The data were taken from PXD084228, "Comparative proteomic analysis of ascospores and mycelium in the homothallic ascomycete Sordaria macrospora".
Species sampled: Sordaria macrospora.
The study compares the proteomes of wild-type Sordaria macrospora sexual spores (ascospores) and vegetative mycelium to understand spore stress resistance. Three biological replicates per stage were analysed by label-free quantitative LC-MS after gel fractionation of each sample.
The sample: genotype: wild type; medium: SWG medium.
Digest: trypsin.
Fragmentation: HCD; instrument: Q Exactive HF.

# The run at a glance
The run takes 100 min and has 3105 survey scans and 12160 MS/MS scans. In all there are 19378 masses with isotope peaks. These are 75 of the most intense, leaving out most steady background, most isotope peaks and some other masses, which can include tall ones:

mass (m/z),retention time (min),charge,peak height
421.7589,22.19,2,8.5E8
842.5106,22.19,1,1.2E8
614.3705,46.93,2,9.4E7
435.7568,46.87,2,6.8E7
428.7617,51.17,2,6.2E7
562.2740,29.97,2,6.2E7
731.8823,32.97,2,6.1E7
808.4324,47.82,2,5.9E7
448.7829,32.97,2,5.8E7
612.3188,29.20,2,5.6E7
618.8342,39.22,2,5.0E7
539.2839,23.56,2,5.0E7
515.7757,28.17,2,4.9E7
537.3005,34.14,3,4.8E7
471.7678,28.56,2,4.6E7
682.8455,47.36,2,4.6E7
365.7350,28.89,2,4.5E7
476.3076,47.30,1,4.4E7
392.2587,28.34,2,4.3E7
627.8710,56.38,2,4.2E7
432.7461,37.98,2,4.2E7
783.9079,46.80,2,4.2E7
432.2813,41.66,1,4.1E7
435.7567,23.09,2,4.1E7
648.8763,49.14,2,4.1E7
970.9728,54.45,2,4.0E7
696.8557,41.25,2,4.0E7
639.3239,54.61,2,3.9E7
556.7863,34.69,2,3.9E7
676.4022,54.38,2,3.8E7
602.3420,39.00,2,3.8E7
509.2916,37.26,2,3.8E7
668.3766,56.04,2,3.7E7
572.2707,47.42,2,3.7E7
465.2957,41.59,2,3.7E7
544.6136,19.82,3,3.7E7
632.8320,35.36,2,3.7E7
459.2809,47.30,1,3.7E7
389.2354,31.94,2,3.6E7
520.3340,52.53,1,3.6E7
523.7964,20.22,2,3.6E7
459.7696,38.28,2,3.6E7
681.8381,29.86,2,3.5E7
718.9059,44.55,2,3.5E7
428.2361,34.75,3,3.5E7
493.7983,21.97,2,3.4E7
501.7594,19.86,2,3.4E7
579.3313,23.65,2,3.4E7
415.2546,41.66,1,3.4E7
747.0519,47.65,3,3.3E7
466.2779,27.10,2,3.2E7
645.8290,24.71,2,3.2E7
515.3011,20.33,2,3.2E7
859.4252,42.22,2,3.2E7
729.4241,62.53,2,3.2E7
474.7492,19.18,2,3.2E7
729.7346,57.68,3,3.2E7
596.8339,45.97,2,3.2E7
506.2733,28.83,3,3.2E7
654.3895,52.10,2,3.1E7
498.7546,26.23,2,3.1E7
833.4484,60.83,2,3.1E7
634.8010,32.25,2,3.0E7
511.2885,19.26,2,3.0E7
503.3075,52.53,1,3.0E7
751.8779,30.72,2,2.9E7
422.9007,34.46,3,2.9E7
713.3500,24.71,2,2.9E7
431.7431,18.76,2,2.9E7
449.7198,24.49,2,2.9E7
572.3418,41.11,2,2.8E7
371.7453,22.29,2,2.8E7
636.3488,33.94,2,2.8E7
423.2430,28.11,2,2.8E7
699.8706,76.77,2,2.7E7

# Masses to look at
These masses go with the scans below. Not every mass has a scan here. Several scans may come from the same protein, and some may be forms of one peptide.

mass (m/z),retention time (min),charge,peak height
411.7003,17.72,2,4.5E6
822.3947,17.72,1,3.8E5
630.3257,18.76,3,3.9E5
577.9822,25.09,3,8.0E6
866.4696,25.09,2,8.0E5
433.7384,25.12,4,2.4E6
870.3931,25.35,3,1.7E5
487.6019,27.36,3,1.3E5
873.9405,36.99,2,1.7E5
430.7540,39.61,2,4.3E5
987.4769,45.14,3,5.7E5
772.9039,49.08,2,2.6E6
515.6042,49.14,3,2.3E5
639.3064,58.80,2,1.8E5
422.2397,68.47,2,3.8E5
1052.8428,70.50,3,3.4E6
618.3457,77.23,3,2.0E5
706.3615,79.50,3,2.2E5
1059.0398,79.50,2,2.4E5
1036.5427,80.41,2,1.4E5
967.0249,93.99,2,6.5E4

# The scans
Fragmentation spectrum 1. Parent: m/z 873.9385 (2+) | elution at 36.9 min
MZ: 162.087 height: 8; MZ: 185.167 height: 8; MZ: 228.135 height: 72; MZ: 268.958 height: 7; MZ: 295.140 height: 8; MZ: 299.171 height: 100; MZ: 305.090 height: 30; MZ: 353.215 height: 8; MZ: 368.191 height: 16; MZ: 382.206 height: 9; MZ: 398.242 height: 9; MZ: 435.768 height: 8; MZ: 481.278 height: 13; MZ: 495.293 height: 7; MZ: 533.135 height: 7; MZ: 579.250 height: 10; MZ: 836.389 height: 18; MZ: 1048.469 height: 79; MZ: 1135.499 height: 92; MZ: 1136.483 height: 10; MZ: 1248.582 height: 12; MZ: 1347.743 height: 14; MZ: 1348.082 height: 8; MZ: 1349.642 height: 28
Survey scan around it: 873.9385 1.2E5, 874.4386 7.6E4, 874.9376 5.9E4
Peptide candidates: {"INAVTISPDGSLC(cam)ASGGK": "90%"}
From: Guanine nucleotide-binding protein subunit beta-like protein (SMACR_07639, A0A8S9A073)
Assigned peaks:
b2	228.14
b3	299.17
b4	398.24
b5-H2O	481.28
y6	579.25
y9	836.39
y11	1048.47
y12	1135.50
y13	1248.58
y14	1349.64

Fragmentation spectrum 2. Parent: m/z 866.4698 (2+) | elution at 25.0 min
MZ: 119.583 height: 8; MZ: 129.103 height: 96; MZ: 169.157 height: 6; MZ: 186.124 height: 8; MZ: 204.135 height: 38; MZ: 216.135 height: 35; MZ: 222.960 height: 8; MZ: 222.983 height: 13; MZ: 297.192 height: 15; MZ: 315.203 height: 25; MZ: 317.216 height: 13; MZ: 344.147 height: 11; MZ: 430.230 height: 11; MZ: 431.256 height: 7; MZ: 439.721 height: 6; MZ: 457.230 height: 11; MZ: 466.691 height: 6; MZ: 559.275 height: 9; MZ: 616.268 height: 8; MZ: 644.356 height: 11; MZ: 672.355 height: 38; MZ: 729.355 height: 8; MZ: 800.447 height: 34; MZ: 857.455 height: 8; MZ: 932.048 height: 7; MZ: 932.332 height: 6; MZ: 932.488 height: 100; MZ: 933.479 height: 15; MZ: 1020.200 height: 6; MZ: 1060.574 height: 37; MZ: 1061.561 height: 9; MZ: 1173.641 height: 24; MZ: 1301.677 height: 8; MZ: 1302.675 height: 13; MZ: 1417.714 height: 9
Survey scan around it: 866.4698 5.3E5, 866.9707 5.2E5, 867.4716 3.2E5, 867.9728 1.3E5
Peptide candidates: {"SKVDELKPEFQNIGK": "99%"}
From: Guanine nucleotide-binding protein subunit beta-like protein (SMACR_07639, A0A8S9A073)
Assigned peaks:
y1-H2O	129.10
y2-H2O	186.12
y2	204.14
b2	216.14
b3-H2O	297.19
b3	315.20
y3	317.22
internal VDE	344.15
b4	430.23
y4	431.26
internal VDEL	457.23
b5	559.28
internal PEFQN	616.27
a6	644.36
b6	672.36
internal PEFQNI	729.36
b7	800.45
prec-H2O 2+	857.46
y8	932.49
y9	1060.57
y10	1173.64
b11	1301.68
b11 M+1	1302.68
y12	1417.71

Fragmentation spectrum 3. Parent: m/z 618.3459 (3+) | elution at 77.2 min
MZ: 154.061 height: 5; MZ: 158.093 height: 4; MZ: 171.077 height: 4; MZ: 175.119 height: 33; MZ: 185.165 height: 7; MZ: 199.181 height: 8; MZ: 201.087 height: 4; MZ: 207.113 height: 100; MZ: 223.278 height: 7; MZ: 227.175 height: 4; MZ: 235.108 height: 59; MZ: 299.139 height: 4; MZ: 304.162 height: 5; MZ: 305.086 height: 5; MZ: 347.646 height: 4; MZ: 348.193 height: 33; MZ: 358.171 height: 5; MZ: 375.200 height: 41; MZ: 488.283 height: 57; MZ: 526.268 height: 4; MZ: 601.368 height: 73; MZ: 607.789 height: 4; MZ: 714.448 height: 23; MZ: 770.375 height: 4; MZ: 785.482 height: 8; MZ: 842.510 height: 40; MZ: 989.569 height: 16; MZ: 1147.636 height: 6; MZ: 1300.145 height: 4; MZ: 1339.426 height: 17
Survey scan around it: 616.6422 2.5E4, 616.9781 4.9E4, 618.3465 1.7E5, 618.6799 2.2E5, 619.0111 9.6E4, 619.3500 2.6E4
Peptide candidates: {"SFLVTSAGTFGAIILAER": "99%"}
From: HIG1 domain-containing protein (SMACR_05739, A0A8S8ZJX9)
Assigned peaks:
y1-NH3	158.09
y1	175.12
internal II-CO	199.18
internal AE	201.09
a2	207.11
internal II	227.18
b2	235.11
y2	304.16
b3	348.19
y3-NH3	358.17
y3	375.20
y4	488.28
y5	601.37
y6	714.45
y7	785.48
y8	842.51
y9	989.57
y11	1147.64

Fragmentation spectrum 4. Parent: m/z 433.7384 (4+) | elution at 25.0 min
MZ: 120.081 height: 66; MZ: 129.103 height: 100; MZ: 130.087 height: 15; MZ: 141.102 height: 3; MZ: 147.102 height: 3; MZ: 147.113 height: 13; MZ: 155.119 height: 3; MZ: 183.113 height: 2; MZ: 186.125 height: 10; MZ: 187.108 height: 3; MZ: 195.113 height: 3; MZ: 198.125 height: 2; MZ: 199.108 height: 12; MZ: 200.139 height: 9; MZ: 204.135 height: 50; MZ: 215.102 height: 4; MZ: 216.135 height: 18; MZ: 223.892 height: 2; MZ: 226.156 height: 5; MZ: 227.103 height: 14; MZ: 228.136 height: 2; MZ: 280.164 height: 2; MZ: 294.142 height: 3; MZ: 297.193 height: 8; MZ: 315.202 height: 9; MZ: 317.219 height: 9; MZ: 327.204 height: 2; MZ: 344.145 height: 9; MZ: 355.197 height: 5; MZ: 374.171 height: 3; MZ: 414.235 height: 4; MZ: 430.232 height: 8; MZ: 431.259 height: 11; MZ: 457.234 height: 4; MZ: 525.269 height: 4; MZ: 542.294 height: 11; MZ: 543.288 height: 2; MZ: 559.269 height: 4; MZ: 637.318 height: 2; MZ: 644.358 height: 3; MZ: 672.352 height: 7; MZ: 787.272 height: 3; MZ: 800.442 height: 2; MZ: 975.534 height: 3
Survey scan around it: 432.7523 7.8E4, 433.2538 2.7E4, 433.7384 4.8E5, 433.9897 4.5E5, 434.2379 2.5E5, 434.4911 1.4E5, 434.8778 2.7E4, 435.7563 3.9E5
Same neutral mass as scan 2, at another charge and at about the same time. The peaks in common include scan 2's b3, b4, b5, b6, b7, y2, y3 and y4.
Peptide candidates: {"SKVDELKPEFQNIGK": "99%"}
From: Guanine nucleotide-binding protein subunit beta-like protein (SMACR_07639, A0A8S9A073)
Assigned peaks:
F immonium	120.08
y1-H2O	129.10
y1-NH3	130.09
y1	147.11
y2-H2O	186.13
y2-NH3	187.11
b2-H2O	198.13
b2-NH3	199.11
internal NI-CO	200.14
y2	204.14
internal VD	215.10
b2	216.14
internal KP	226.16
internal PE	227.10
internal NI	228.14
y5 2+	280.16
b3-H2O	297.19
b3	315.20
y3	317.22
internal VDE	344.15
internal KPE	355.20
internal PEF	374.17
y4-NH3	414.24
b4	430.23
y4	431.26
y5-NH3	542.29
b5	559.27
a6	644.36
b6	672.35
b7	800.44

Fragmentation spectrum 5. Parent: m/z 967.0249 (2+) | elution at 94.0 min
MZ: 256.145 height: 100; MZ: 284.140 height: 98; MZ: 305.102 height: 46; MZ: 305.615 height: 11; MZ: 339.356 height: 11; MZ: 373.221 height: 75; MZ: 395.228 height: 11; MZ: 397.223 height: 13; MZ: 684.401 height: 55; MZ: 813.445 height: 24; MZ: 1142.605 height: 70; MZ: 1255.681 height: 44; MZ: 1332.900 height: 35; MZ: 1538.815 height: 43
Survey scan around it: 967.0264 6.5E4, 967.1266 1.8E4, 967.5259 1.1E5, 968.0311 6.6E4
Peptide candidates: {"(pyro)-QLGLPWITDIEPTIPTR": "90%"}
From: Methylthioribulose-1-phosphate dehydratase (MDE1, A0A8S8ZZ09)
Assigned peaks:
internal PW-CO	256.15
internal PW	284.14
y3	373.22
b4	395.23
internal LPW	397.22
y6	684.40
y7	813.45
y10	1142.61
y11	1255.68
y13	1538.82

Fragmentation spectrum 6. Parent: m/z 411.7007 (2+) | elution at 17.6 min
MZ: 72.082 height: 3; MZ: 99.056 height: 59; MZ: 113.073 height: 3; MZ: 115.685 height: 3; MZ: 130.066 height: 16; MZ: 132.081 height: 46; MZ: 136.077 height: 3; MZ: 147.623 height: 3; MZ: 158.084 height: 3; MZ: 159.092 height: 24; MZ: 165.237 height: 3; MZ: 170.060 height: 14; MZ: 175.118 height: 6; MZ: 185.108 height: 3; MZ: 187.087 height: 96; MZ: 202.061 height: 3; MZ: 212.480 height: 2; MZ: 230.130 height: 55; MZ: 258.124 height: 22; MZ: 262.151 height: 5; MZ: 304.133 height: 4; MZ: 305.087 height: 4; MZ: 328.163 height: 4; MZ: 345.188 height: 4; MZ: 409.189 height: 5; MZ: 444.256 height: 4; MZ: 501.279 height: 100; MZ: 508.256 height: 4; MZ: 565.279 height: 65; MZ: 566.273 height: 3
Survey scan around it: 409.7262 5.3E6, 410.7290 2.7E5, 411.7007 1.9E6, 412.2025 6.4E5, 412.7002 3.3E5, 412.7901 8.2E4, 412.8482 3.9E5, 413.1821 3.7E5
Peptide candidates: {"AWGVM(ox)SR": "99%"}
From: Guanine nucleotide-binding protein subunit beta-like protein (SMACR_07639, A0A8S9A073)
Assigned peaks:
V immonium	72.08
W immonium	159.09
y1	175.12
a2	230.13
b2	258.12
y2	262.15
internal GVM(ox)	304.13
y3-CH4SO	345.19
y3	409.19
y4-CH4SO	444.26
y5-CH4SO	501.28
y4	508.26
y5	565.28

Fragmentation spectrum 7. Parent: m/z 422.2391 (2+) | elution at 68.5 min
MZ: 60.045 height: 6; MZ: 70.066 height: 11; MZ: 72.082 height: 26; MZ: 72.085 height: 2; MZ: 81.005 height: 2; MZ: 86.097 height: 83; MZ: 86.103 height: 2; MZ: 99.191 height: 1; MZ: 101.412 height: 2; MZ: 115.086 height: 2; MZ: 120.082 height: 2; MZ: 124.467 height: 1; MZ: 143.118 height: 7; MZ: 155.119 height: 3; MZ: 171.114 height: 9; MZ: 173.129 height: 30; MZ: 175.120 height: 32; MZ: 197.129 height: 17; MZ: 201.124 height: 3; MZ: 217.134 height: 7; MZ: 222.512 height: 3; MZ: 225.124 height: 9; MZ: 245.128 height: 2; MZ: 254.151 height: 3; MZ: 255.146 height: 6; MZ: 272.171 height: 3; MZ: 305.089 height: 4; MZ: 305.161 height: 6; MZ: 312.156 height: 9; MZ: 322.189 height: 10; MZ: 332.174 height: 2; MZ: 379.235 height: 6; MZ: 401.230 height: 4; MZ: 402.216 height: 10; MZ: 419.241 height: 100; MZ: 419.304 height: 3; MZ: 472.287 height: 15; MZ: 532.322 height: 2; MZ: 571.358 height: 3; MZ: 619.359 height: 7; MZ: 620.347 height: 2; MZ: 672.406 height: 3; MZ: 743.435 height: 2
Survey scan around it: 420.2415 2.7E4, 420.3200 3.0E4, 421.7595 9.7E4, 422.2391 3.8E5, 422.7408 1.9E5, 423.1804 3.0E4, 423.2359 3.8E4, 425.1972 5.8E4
Peptide candidates: {"(pyro)-QLSLPFR": "99%"}
From: HIG1 domain-containing protein (SMACR_05739, A0A8S8ZJX9)
Assigned peaks:
S immonium	60.05
P immonium	70.07
L/I immonium	86.10
F immonium	120.08
internal LS-CO	173.13
y1	175.12
a2	197.13
internal LS	201.12
internal PF-CO	217.13
b2	225.12
internal PF	245.13
y2-NH3	305.16
b3	312.16
y2	322.19
y3-H2O	401.23
y3-NH3	402.22
y3	419.24
y4	532.32
y5	619.36

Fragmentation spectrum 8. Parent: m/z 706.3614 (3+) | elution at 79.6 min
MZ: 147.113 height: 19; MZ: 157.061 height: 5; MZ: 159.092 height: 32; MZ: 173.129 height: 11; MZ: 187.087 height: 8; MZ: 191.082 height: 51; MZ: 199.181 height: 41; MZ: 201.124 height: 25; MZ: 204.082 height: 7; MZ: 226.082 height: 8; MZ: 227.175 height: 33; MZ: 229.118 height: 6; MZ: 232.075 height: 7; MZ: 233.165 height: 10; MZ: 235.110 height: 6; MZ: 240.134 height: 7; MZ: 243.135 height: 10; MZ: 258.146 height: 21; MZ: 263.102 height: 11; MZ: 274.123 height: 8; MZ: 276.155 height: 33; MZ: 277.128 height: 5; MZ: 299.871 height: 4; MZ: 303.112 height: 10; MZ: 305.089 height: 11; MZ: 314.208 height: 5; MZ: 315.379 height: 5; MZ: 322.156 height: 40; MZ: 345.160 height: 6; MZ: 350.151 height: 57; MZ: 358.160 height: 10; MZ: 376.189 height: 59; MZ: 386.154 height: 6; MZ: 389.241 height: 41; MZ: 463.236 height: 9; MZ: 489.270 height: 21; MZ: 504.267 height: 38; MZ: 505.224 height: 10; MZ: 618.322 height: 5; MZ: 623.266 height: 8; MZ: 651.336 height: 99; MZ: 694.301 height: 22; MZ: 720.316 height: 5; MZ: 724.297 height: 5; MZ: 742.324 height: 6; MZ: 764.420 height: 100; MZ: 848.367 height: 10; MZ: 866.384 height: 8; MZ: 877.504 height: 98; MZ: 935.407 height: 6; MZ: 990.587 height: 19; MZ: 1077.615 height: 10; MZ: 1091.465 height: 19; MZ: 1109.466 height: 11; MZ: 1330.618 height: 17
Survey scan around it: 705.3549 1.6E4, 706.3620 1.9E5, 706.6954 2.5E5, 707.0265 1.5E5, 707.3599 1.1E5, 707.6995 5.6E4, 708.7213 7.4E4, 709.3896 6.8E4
Peptide candidates: {"YWLC(cam)AATSSSIIIFDLEK": "99%"}
From: Guanine nucleotide-binding protein subunit beta-like protein (SMACR_07639, A0A8S9A073)
Assigned peaks:
y1	147.11
W immonium	159.09
internal SI-CO	173.13
internal II-CO	199.18
internal SI	201.12
internal C(cam)A-CO	204.08
internal II	227.18
internal DL	229.12
internal C(cam)A	232.08
internal FD-CO	235.11
internal LE	243.14
y2-H2O	258.15
internal FD	263.10
internal LC(cam)	274.12
y2	276.16
internal C(cam)AA	303.11
internal SII	314.21
a2	322.16
internal LC(cam)A	345.16
b2	350.15
internal DLE	358.16
internal IFD	376.19
y3	389.24
b3	463.24
internal IIFD	489.27
y4	504.27
b4	623.27
y5	651.34
b5	694.30
y6	764.42
b7	866.38
y7	877.50
b8-H2O	935.41
y8	990.59
y9	1077.62
b10-H2O	1109.47

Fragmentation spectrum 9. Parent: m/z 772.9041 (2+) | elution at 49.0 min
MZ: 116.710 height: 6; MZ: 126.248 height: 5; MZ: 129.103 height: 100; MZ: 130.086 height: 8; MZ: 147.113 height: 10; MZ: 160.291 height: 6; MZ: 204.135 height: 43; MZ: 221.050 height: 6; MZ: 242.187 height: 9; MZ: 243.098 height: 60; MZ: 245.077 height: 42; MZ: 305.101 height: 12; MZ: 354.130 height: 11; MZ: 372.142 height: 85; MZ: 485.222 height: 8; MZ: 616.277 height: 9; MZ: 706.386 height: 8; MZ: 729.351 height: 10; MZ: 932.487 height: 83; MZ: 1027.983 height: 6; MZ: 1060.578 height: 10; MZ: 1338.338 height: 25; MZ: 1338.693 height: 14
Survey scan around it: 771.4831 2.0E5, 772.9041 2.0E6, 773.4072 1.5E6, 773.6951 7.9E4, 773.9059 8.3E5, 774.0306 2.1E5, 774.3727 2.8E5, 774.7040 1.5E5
Relative to scan 4, the neutral mass is about 187.13 Da lighter. Shared peaks include scan 4's y1 and y2. Moved by the same mass: that scan's b4 to 243.10 (b2 here), b5 to 372.14 (b3 here), b6 to 485.22 (b4 here).
Peptide candidates: {"(fo)-VDELKPEFQNIGK": "85%", "other": "15%"}
From: Guanine nucleotide-binding protein subunit beta-like protein (SMACR_07639, A0A8S9A073)
Assigned peaks:
y1-H2O	129.10
y1-NH3	130.09
y1	147.11
y2	204.14
internal LK	242.19
b2	243.10
internal DE	245.08
b3-H2O	354.13
b3	372.14
b4	485.22
internal PEFQN	616.28
y6	706.39
y8	932.49
y9	1060.58

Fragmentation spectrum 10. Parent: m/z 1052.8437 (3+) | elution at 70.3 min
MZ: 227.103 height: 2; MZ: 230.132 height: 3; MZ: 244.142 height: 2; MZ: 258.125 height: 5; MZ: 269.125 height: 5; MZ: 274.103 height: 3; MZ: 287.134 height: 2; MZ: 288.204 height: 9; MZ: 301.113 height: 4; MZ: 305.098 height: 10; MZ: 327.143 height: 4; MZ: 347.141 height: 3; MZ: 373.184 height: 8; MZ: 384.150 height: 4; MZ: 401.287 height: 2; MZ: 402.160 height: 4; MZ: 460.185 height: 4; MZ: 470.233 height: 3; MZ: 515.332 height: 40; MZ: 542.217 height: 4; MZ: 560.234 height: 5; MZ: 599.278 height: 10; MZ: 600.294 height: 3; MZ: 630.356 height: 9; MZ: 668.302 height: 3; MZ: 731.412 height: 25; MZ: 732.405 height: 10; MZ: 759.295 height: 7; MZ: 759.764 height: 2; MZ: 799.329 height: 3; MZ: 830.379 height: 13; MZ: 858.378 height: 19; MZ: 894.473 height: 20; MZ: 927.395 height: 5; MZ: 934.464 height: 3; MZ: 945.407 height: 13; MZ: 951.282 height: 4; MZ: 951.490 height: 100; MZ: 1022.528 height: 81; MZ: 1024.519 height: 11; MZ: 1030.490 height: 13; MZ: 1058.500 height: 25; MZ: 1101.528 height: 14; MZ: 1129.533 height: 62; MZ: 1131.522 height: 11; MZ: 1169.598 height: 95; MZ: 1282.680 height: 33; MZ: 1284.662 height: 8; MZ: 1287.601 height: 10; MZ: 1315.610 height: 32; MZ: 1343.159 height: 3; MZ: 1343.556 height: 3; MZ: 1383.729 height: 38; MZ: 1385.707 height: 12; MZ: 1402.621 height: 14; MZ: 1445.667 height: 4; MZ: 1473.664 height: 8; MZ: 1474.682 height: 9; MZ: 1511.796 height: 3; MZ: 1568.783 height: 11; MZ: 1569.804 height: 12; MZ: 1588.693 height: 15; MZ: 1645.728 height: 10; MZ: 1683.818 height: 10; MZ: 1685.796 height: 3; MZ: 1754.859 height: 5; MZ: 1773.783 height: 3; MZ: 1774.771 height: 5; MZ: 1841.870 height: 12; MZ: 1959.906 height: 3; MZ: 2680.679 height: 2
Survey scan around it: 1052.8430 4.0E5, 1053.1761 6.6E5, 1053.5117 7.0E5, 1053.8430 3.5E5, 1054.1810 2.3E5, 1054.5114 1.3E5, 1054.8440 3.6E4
Peptide candidates: {"SREPEC(cam)VSLAWSADGQTLFAGYTDNIIR": "99%"}
From: Guanine nucleotide-binding protein subunit beta-like protein (SMACR_07639, A0A8S9A073)
Assigned peaks:
internal EP	227.10
b2	244.14
internal AW	258.13
internal GQT-H2O	269.13
internal SAD	274.10
internal GQT	287.13
y2	288.20
internal DGQ	301.11
internal C(cam)VS	347.14
b3	373.18
y3	401.29
internal DGQT	402.16
internal WSAD	460.19
b4	470.23
y4	515.33
b5	599.28
y5	630.36
y6	731.41
b6	759.30
a7	830.38
b7	858.38
y7	894.47
b8-H2O	927.40
y8-NH3	934.46
b8	945.41
y8	951.49
y9	1022.53
b9	1058.50
b10	1129.53
y10	1169.60
y11	1282.68
b11	1315.61
y12	1383.73
b12	1402.62
b13	1473.66
y13	1511.80
y14	1568.78
b14	1588.69
b15	1645.73
y15	1683.82
y16	1754.86
b16	1773.78
b16 M+1	1774.77
y17	1841.87

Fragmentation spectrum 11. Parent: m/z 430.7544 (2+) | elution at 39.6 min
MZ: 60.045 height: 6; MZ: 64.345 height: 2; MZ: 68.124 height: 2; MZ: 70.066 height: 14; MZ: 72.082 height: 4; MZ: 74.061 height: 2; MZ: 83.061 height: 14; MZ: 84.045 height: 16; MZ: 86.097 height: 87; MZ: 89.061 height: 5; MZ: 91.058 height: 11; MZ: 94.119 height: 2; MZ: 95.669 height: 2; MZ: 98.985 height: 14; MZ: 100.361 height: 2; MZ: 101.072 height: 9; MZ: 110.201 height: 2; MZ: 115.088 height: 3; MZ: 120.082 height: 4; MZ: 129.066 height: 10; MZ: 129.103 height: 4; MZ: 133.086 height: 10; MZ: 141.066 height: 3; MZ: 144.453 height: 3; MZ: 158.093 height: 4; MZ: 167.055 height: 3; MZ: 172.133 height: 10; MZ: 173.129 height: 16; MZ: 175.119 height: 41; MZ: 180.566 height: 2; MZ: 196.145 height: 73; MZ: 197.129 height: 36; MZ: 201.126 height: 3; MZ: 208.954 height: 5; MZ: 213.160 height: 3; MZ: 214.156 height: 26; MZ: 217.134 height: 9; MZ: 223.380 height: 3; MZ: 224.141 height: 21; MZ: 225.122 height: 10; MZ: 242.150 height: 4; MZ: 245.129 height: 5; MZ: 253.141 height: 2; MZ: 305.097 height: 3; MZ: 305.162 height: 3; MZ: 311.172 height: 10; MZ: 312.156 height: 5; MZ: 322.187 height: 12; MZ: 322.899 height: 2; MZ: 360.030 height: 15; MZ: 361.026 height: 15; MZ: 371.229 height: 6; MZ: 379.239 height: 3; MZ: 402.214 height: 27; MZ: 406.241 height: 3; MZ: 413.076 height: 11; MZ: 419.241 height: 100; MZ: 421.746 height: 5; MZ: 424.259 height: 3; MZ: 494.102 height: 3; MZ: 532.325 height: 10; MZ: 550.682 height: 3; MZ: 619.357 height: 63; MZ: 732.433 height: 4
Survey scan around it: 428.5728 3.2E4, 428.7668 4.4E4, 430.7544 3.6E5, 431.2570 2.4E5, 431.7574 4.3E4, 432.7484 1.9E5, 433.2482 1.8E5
Relative to scan 7, the neutral mass is about 17.03 Da heavier. The peaks in common include scan 7's y1, y2, y3, y4 and y5. Moved by the same mass: that scan's b2 to 242.15.
Peptide candidates: {"QLSLPFR": "99%"}
From: HIG1 domain-containing protein (SMACR_05739, A0A8S8ZJX9)
Assigned peaks:
S immonium	60.05
P immonium	70.07
Q-NH3 immonium	84.05
L/I immonium	86.10
a1	101.07
F immonium	120.08
y1-NH3	158.09
internal LS-CO	173.13
y1	175.12
internal LS	201.13
a2	214.16
internal PF-CO	217.13
b2-H2O	224.14
b2-NH3	225.12
b2	242.15
internal PF	245.13
y2-NH3	305.16
b3-H2O	311.17
b3-NH3	312.16
y2	322.19
y3-NH3	402.21
y3	419.24
prec-H2O 2+	421.75
b4-H2O	424.26
y4	532.33
y5	619.36

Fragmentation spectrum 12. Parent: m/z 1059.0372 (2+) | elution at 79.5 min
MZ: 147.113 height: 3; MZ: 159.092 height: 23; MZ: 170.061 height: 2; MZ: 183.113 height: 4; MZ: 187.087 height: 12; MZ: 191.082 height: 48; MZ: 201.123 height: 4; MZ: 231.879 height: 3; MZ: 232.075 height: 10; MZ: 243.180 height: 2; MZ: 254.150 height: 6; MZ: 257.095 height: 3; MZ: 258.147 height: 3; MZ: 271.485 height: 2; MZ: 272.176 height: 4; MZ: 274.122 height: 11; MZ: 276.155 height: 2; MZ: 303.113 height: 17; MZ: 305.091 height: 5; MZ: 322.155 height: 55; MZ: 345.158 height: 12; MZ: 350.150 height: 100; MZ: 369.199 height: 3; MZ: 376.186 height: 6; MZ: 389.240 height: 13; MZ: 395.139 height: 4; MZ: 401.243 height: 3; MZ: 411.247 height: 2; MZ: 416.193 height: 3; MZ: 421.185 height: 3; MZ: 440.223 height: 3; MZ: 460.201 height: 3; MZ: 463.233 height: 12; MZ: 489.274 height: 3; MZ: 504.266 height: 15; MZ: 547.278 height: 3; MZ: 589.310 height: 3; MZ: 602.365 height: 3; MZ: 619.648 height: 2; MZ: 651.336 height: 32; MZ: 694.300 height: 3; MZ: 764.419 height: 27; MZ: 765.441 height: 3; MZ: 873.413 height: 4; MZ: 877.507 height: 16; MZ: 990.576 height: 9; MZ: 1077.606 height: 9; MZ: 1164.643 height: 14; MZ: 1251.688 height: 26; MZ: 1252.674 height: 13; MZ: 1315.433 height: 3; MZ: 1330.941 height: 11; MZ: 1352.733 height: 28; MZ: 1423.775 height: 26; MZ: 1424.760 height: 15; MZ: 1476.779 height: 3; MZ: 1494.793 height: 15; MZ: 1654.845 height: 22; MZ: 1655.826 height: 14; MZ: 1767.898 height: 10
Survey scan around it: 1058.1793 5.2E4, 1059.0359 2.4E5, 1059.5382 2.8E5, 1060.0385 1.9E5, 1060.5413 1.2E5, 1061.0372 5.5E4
The same neutral mass as scan 8, at another charge and at about the same time. Recurring here: scan 8's y2, y3, y4, y5, y6, y7, y8 and y9.
Peptide candidates: {"YWLC(cam)AATSSSIIIFDLEK": "99%"}
From: Guanine nucleotide-binding protein subunit beta-like protein (SMACR_07639, A0A8S9A073)
Assigned peaks:
y1	147.11
W immonium	159.09
internal SI-H2O	183.11
internal SI	201.12
internal C(cam)A	232.08
y2-H2O	258.15
internal LC(cam)	274.12
y2	276.16
internal C(cam)AA	303.11
a2	322.16
internal LC(cam)A	345.16
b2	350.15
internal IFD	376.19
y3	389.24
internal LC(cam)AA	416.19
internal WLC(cam)	460.20
b3	463.23
internal IIFD	489.27
y4	504.27
y5	651.34
b5	694.30
y6	764.42
y7	877.51
y8	990.58
y9	1077.61
y10	1164.64
y11	1251.69
y12	1352.73
y13	1423.78
y14-H2O	1476.78
y14	1494.79
y15	1654.85
y16	1767.90

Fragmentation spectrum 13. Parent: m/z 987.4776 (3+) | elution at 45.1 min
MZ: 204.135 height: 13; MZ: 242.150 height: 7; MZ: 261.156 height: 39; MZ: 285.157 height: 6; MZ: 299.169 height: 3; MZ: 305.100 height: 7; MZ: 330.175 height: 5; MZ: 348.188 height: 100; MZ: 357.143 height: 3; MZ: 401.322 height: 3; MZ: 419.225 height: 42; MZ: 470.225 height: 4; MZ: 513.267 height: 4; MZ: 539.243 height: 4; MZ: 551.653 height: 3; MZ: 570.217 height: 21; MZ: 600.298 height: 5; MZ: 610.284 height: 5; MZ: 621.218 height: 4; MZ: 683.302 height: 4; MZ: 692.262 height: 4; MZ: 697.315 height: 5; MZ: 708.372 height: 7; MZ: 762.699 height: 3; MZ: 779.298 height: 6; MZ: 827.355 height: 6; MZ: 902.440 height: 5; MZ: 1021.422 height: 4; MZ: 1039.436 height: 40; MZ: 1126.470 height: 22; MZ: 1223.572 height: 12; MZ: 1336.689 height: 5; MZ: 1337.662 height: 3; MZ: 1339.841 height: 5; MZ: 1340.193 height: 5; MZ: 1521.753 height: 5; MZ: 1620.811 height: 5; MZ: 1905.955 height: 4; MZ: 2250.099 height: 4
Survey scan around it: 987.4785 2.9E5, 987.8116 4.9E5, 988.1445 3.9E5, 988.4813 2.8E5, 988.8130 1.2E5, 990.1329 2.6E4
Peptide candidates: {"LQTDHIGHTGYINAVTISPDGSLC(triox)ASGGK": "90%"}
From: Guanine nucleotide-binding protein subunit beta-like protein (SMACR_07639, A0A8S9A073)
Assigned peaks:
y2	204.14
b2	242.15
y3	261.16
internal NAV	285.16
internal INA	299.17
y4-H2O	330.18
y4	348.19
internal SPDG	357.14
y5	419.23
internal PDGSL	470.23
y6	570.22
internal PDGSLC(triox)	621.22
y7	683.30
b6	708.37
y9	827.36
b8	902.44
y11-H2O	1021.42
y11	1039.44
y12	1126.47
b11	1223.57
b14	1521.75
b15	1620.81

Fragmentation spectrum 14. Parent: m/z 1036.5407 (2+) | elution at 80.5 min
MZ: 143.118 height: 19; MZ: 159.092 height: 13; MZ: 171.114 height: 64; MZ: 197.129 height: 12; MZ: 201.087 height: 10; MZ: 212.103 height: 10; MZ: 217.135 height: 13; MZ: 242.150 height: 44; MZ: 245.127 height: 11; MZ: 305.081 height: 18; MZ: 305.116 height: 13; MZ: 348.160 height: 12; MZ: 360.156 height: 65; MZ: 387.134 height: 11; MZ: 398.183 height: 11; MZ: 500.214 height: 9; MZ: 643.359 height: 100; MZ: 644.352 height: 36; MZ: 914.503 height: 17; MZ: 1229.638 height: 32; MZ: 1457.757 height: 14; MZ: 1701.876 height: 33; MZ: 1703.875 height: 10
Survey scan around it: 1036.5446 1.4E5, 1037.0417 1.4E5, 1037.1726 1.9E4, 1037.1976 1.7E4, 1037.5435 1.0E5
Peptide candidates: {"VAAEPFDISDLSALPNWVK": "90%"}
From: NAD(P)-binding protein (SMACR_09253, A0A8S8ZNH6)
Assigned peaks:
a2	143.12
W immonium	159.09
b2	171.11
internal AE	201.09
internal PN	212.10
internal PF-CO	217.14
b3	242.15
internal PF	245.13
internal PFD	360.16
internal PNW	398.18
y5	643.36
y8	914.50
y11	1229.64
y13	1457.76
y15	1701.88

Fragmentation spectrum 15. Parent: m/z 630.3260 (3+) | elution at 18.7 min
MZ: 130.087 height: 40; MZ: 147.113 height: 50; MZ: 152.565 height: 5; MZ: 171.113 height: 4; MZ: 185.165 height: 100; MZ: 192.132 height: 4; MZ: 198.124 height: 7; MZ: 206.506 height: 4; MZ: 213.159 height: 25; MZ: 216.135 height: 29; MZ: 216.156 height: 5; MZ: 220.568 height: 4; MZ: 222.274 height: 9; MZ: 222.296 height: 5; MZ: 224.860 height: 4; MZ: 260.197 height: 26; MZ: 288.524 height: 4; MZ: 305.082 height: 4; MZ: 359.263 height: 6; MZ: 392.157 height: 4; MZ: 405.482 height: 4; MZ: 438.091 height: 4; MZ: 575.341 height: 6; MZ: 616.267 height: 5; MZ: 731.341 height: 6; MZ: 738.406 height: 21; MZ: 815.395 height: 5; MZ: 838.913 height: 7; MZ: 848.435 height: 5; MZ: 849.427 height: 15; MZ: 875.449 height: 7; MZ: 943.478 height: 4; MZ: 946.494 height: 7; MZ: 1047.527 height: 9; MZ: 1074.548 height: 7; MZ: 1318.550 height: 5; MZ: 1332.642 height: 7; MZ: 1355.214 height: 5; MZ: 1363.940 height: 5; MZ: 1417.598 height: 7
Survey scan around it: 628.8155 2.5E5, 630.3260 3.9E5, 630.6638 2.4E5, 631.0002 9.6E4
Peptide candidates: {"VISKEEEQAHYSEVIK": "99%"}
From: HIG1 domain-containing protein (SMACR_05739, A0A8S8ZJX9)
Assigned peaks:
y1-NH3	130.09
y1	147.11
a2	185.17
internal SK-H2O	198.12
b2	213.16
internal SK	216.14
y2	260.20
y3	359.26
y5	575.34
y12 2+	731.34
y6	738.41
b14 2+	815.40
y14 2+	838.91
y7	875.45
b8	943.48
y8	946.49
y9	1074.55
y11	1332.64

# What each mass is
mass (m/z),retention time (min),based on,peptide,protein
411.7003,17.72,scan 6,AWGVM(ox)SR,Guanine nucleotide-binding protein subunit beta-like protein (A0A8S9A073)
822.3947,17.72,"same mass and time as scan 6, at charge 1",AWGVM(ox)SR,Guanine nucleotide-binding protein subunit beta-like protein (A0A8S9A073)
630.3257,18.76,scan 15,VISKEEEQAHYSEVIK,HIG1 domain-containing protein (A0A8S8ZJX9)
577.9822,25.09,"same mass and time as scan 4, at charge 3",SKVDELKPEFQNIGK,Guanine nucleotide-binding protein subunit beta-like protein (A0A8S9A073)
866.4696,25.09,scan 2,SKVDELKPEFQNIGK,Guanine nucleotide-binding protein subunit beta-like protein (A0A8S9A073)
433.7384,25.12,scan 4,SKVDELKPEFQNIGK,Guanine nucleotide-binding protein subunit beta-like protein (A0A8S9A073)
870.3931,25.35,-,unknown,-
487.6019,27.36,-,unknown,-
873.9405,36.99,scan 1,INAVTISPDGSLC(cam)ASGGK,Guanine nucleotide-binding protein subunit beta-like protein (A0A8S9A073)
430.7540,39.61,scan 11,QLSLPFR,HIG1 domain-containing protein (A0A8S8ZJX9)
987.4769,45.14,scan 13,LQTDHIGHTGYINAVTISPDGSLC(triox)ASGGK,Guanine nucleotide-binding protein subunit beta-like protein (A0A8S9A073)
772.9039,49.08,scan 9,(fo)-VDELKPEFQNIGK,Guanine nucleotide-binding protein subunit beta-like protein (A0A8S9A073)
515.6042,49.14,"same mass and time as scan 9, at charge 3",(fo)-VDELKPEFQNIGK,Guanine nucleotide-binding protein subunit beta-like protein (A0A8S9A073)
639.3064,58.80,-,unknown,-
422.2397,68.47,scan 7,(pyro)-QLSLPFR,HIG1 domain-containing protein (A0A8S8ZJX9)
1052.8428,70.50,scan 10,SREPEC(cam)VSLAWSADGQTLFAGYTDNIIR,Guanine nucleotide-binding protein subunit beta-like protein (A0A8S9A073)
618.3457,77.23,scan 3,SFLVTSAGTFGAIILAER,HIG1 domain-containing protein (A0A8S8ZJX9)
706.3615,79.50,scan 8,YWLC(cam)AATSSSIIIFDLEK,Guanine nucleotide-binding protein subunit beta-like protein (A0A8S9A073)
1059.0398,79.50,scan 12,YWLC(cam)AATSSSIIIFDLEK,Guanine nucleotide-binding protein subunit beta-like protein (A0A8S9A073)
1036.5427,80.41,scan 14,VAAEPFDISDLSALPNWVK,NAD(P)-binding protein (A0A8S8ZNH6)
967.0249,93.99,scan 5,(pyro)-QLGLPWITDIEPTIPTR,MDE1

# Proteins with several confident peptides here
- Scans 1, 2, 4, 6, 8, 9, 10, 12 and 13: 7 peptides of Guanine nucleotide-binding protein subunit beta-like protein (SMACR_07639, A0A8S9A073). These scans cover residues 184-212, 246-263, 265-279 and 281-315 of its 316 residues.
- Scans 3, 7, 11 and 15: 3 peptides of HIG1 domain-containing protein (SMACR_05739, A0A8S8ZJX9). These scans cover residues 3-18 and 47-71 of its 251 residues.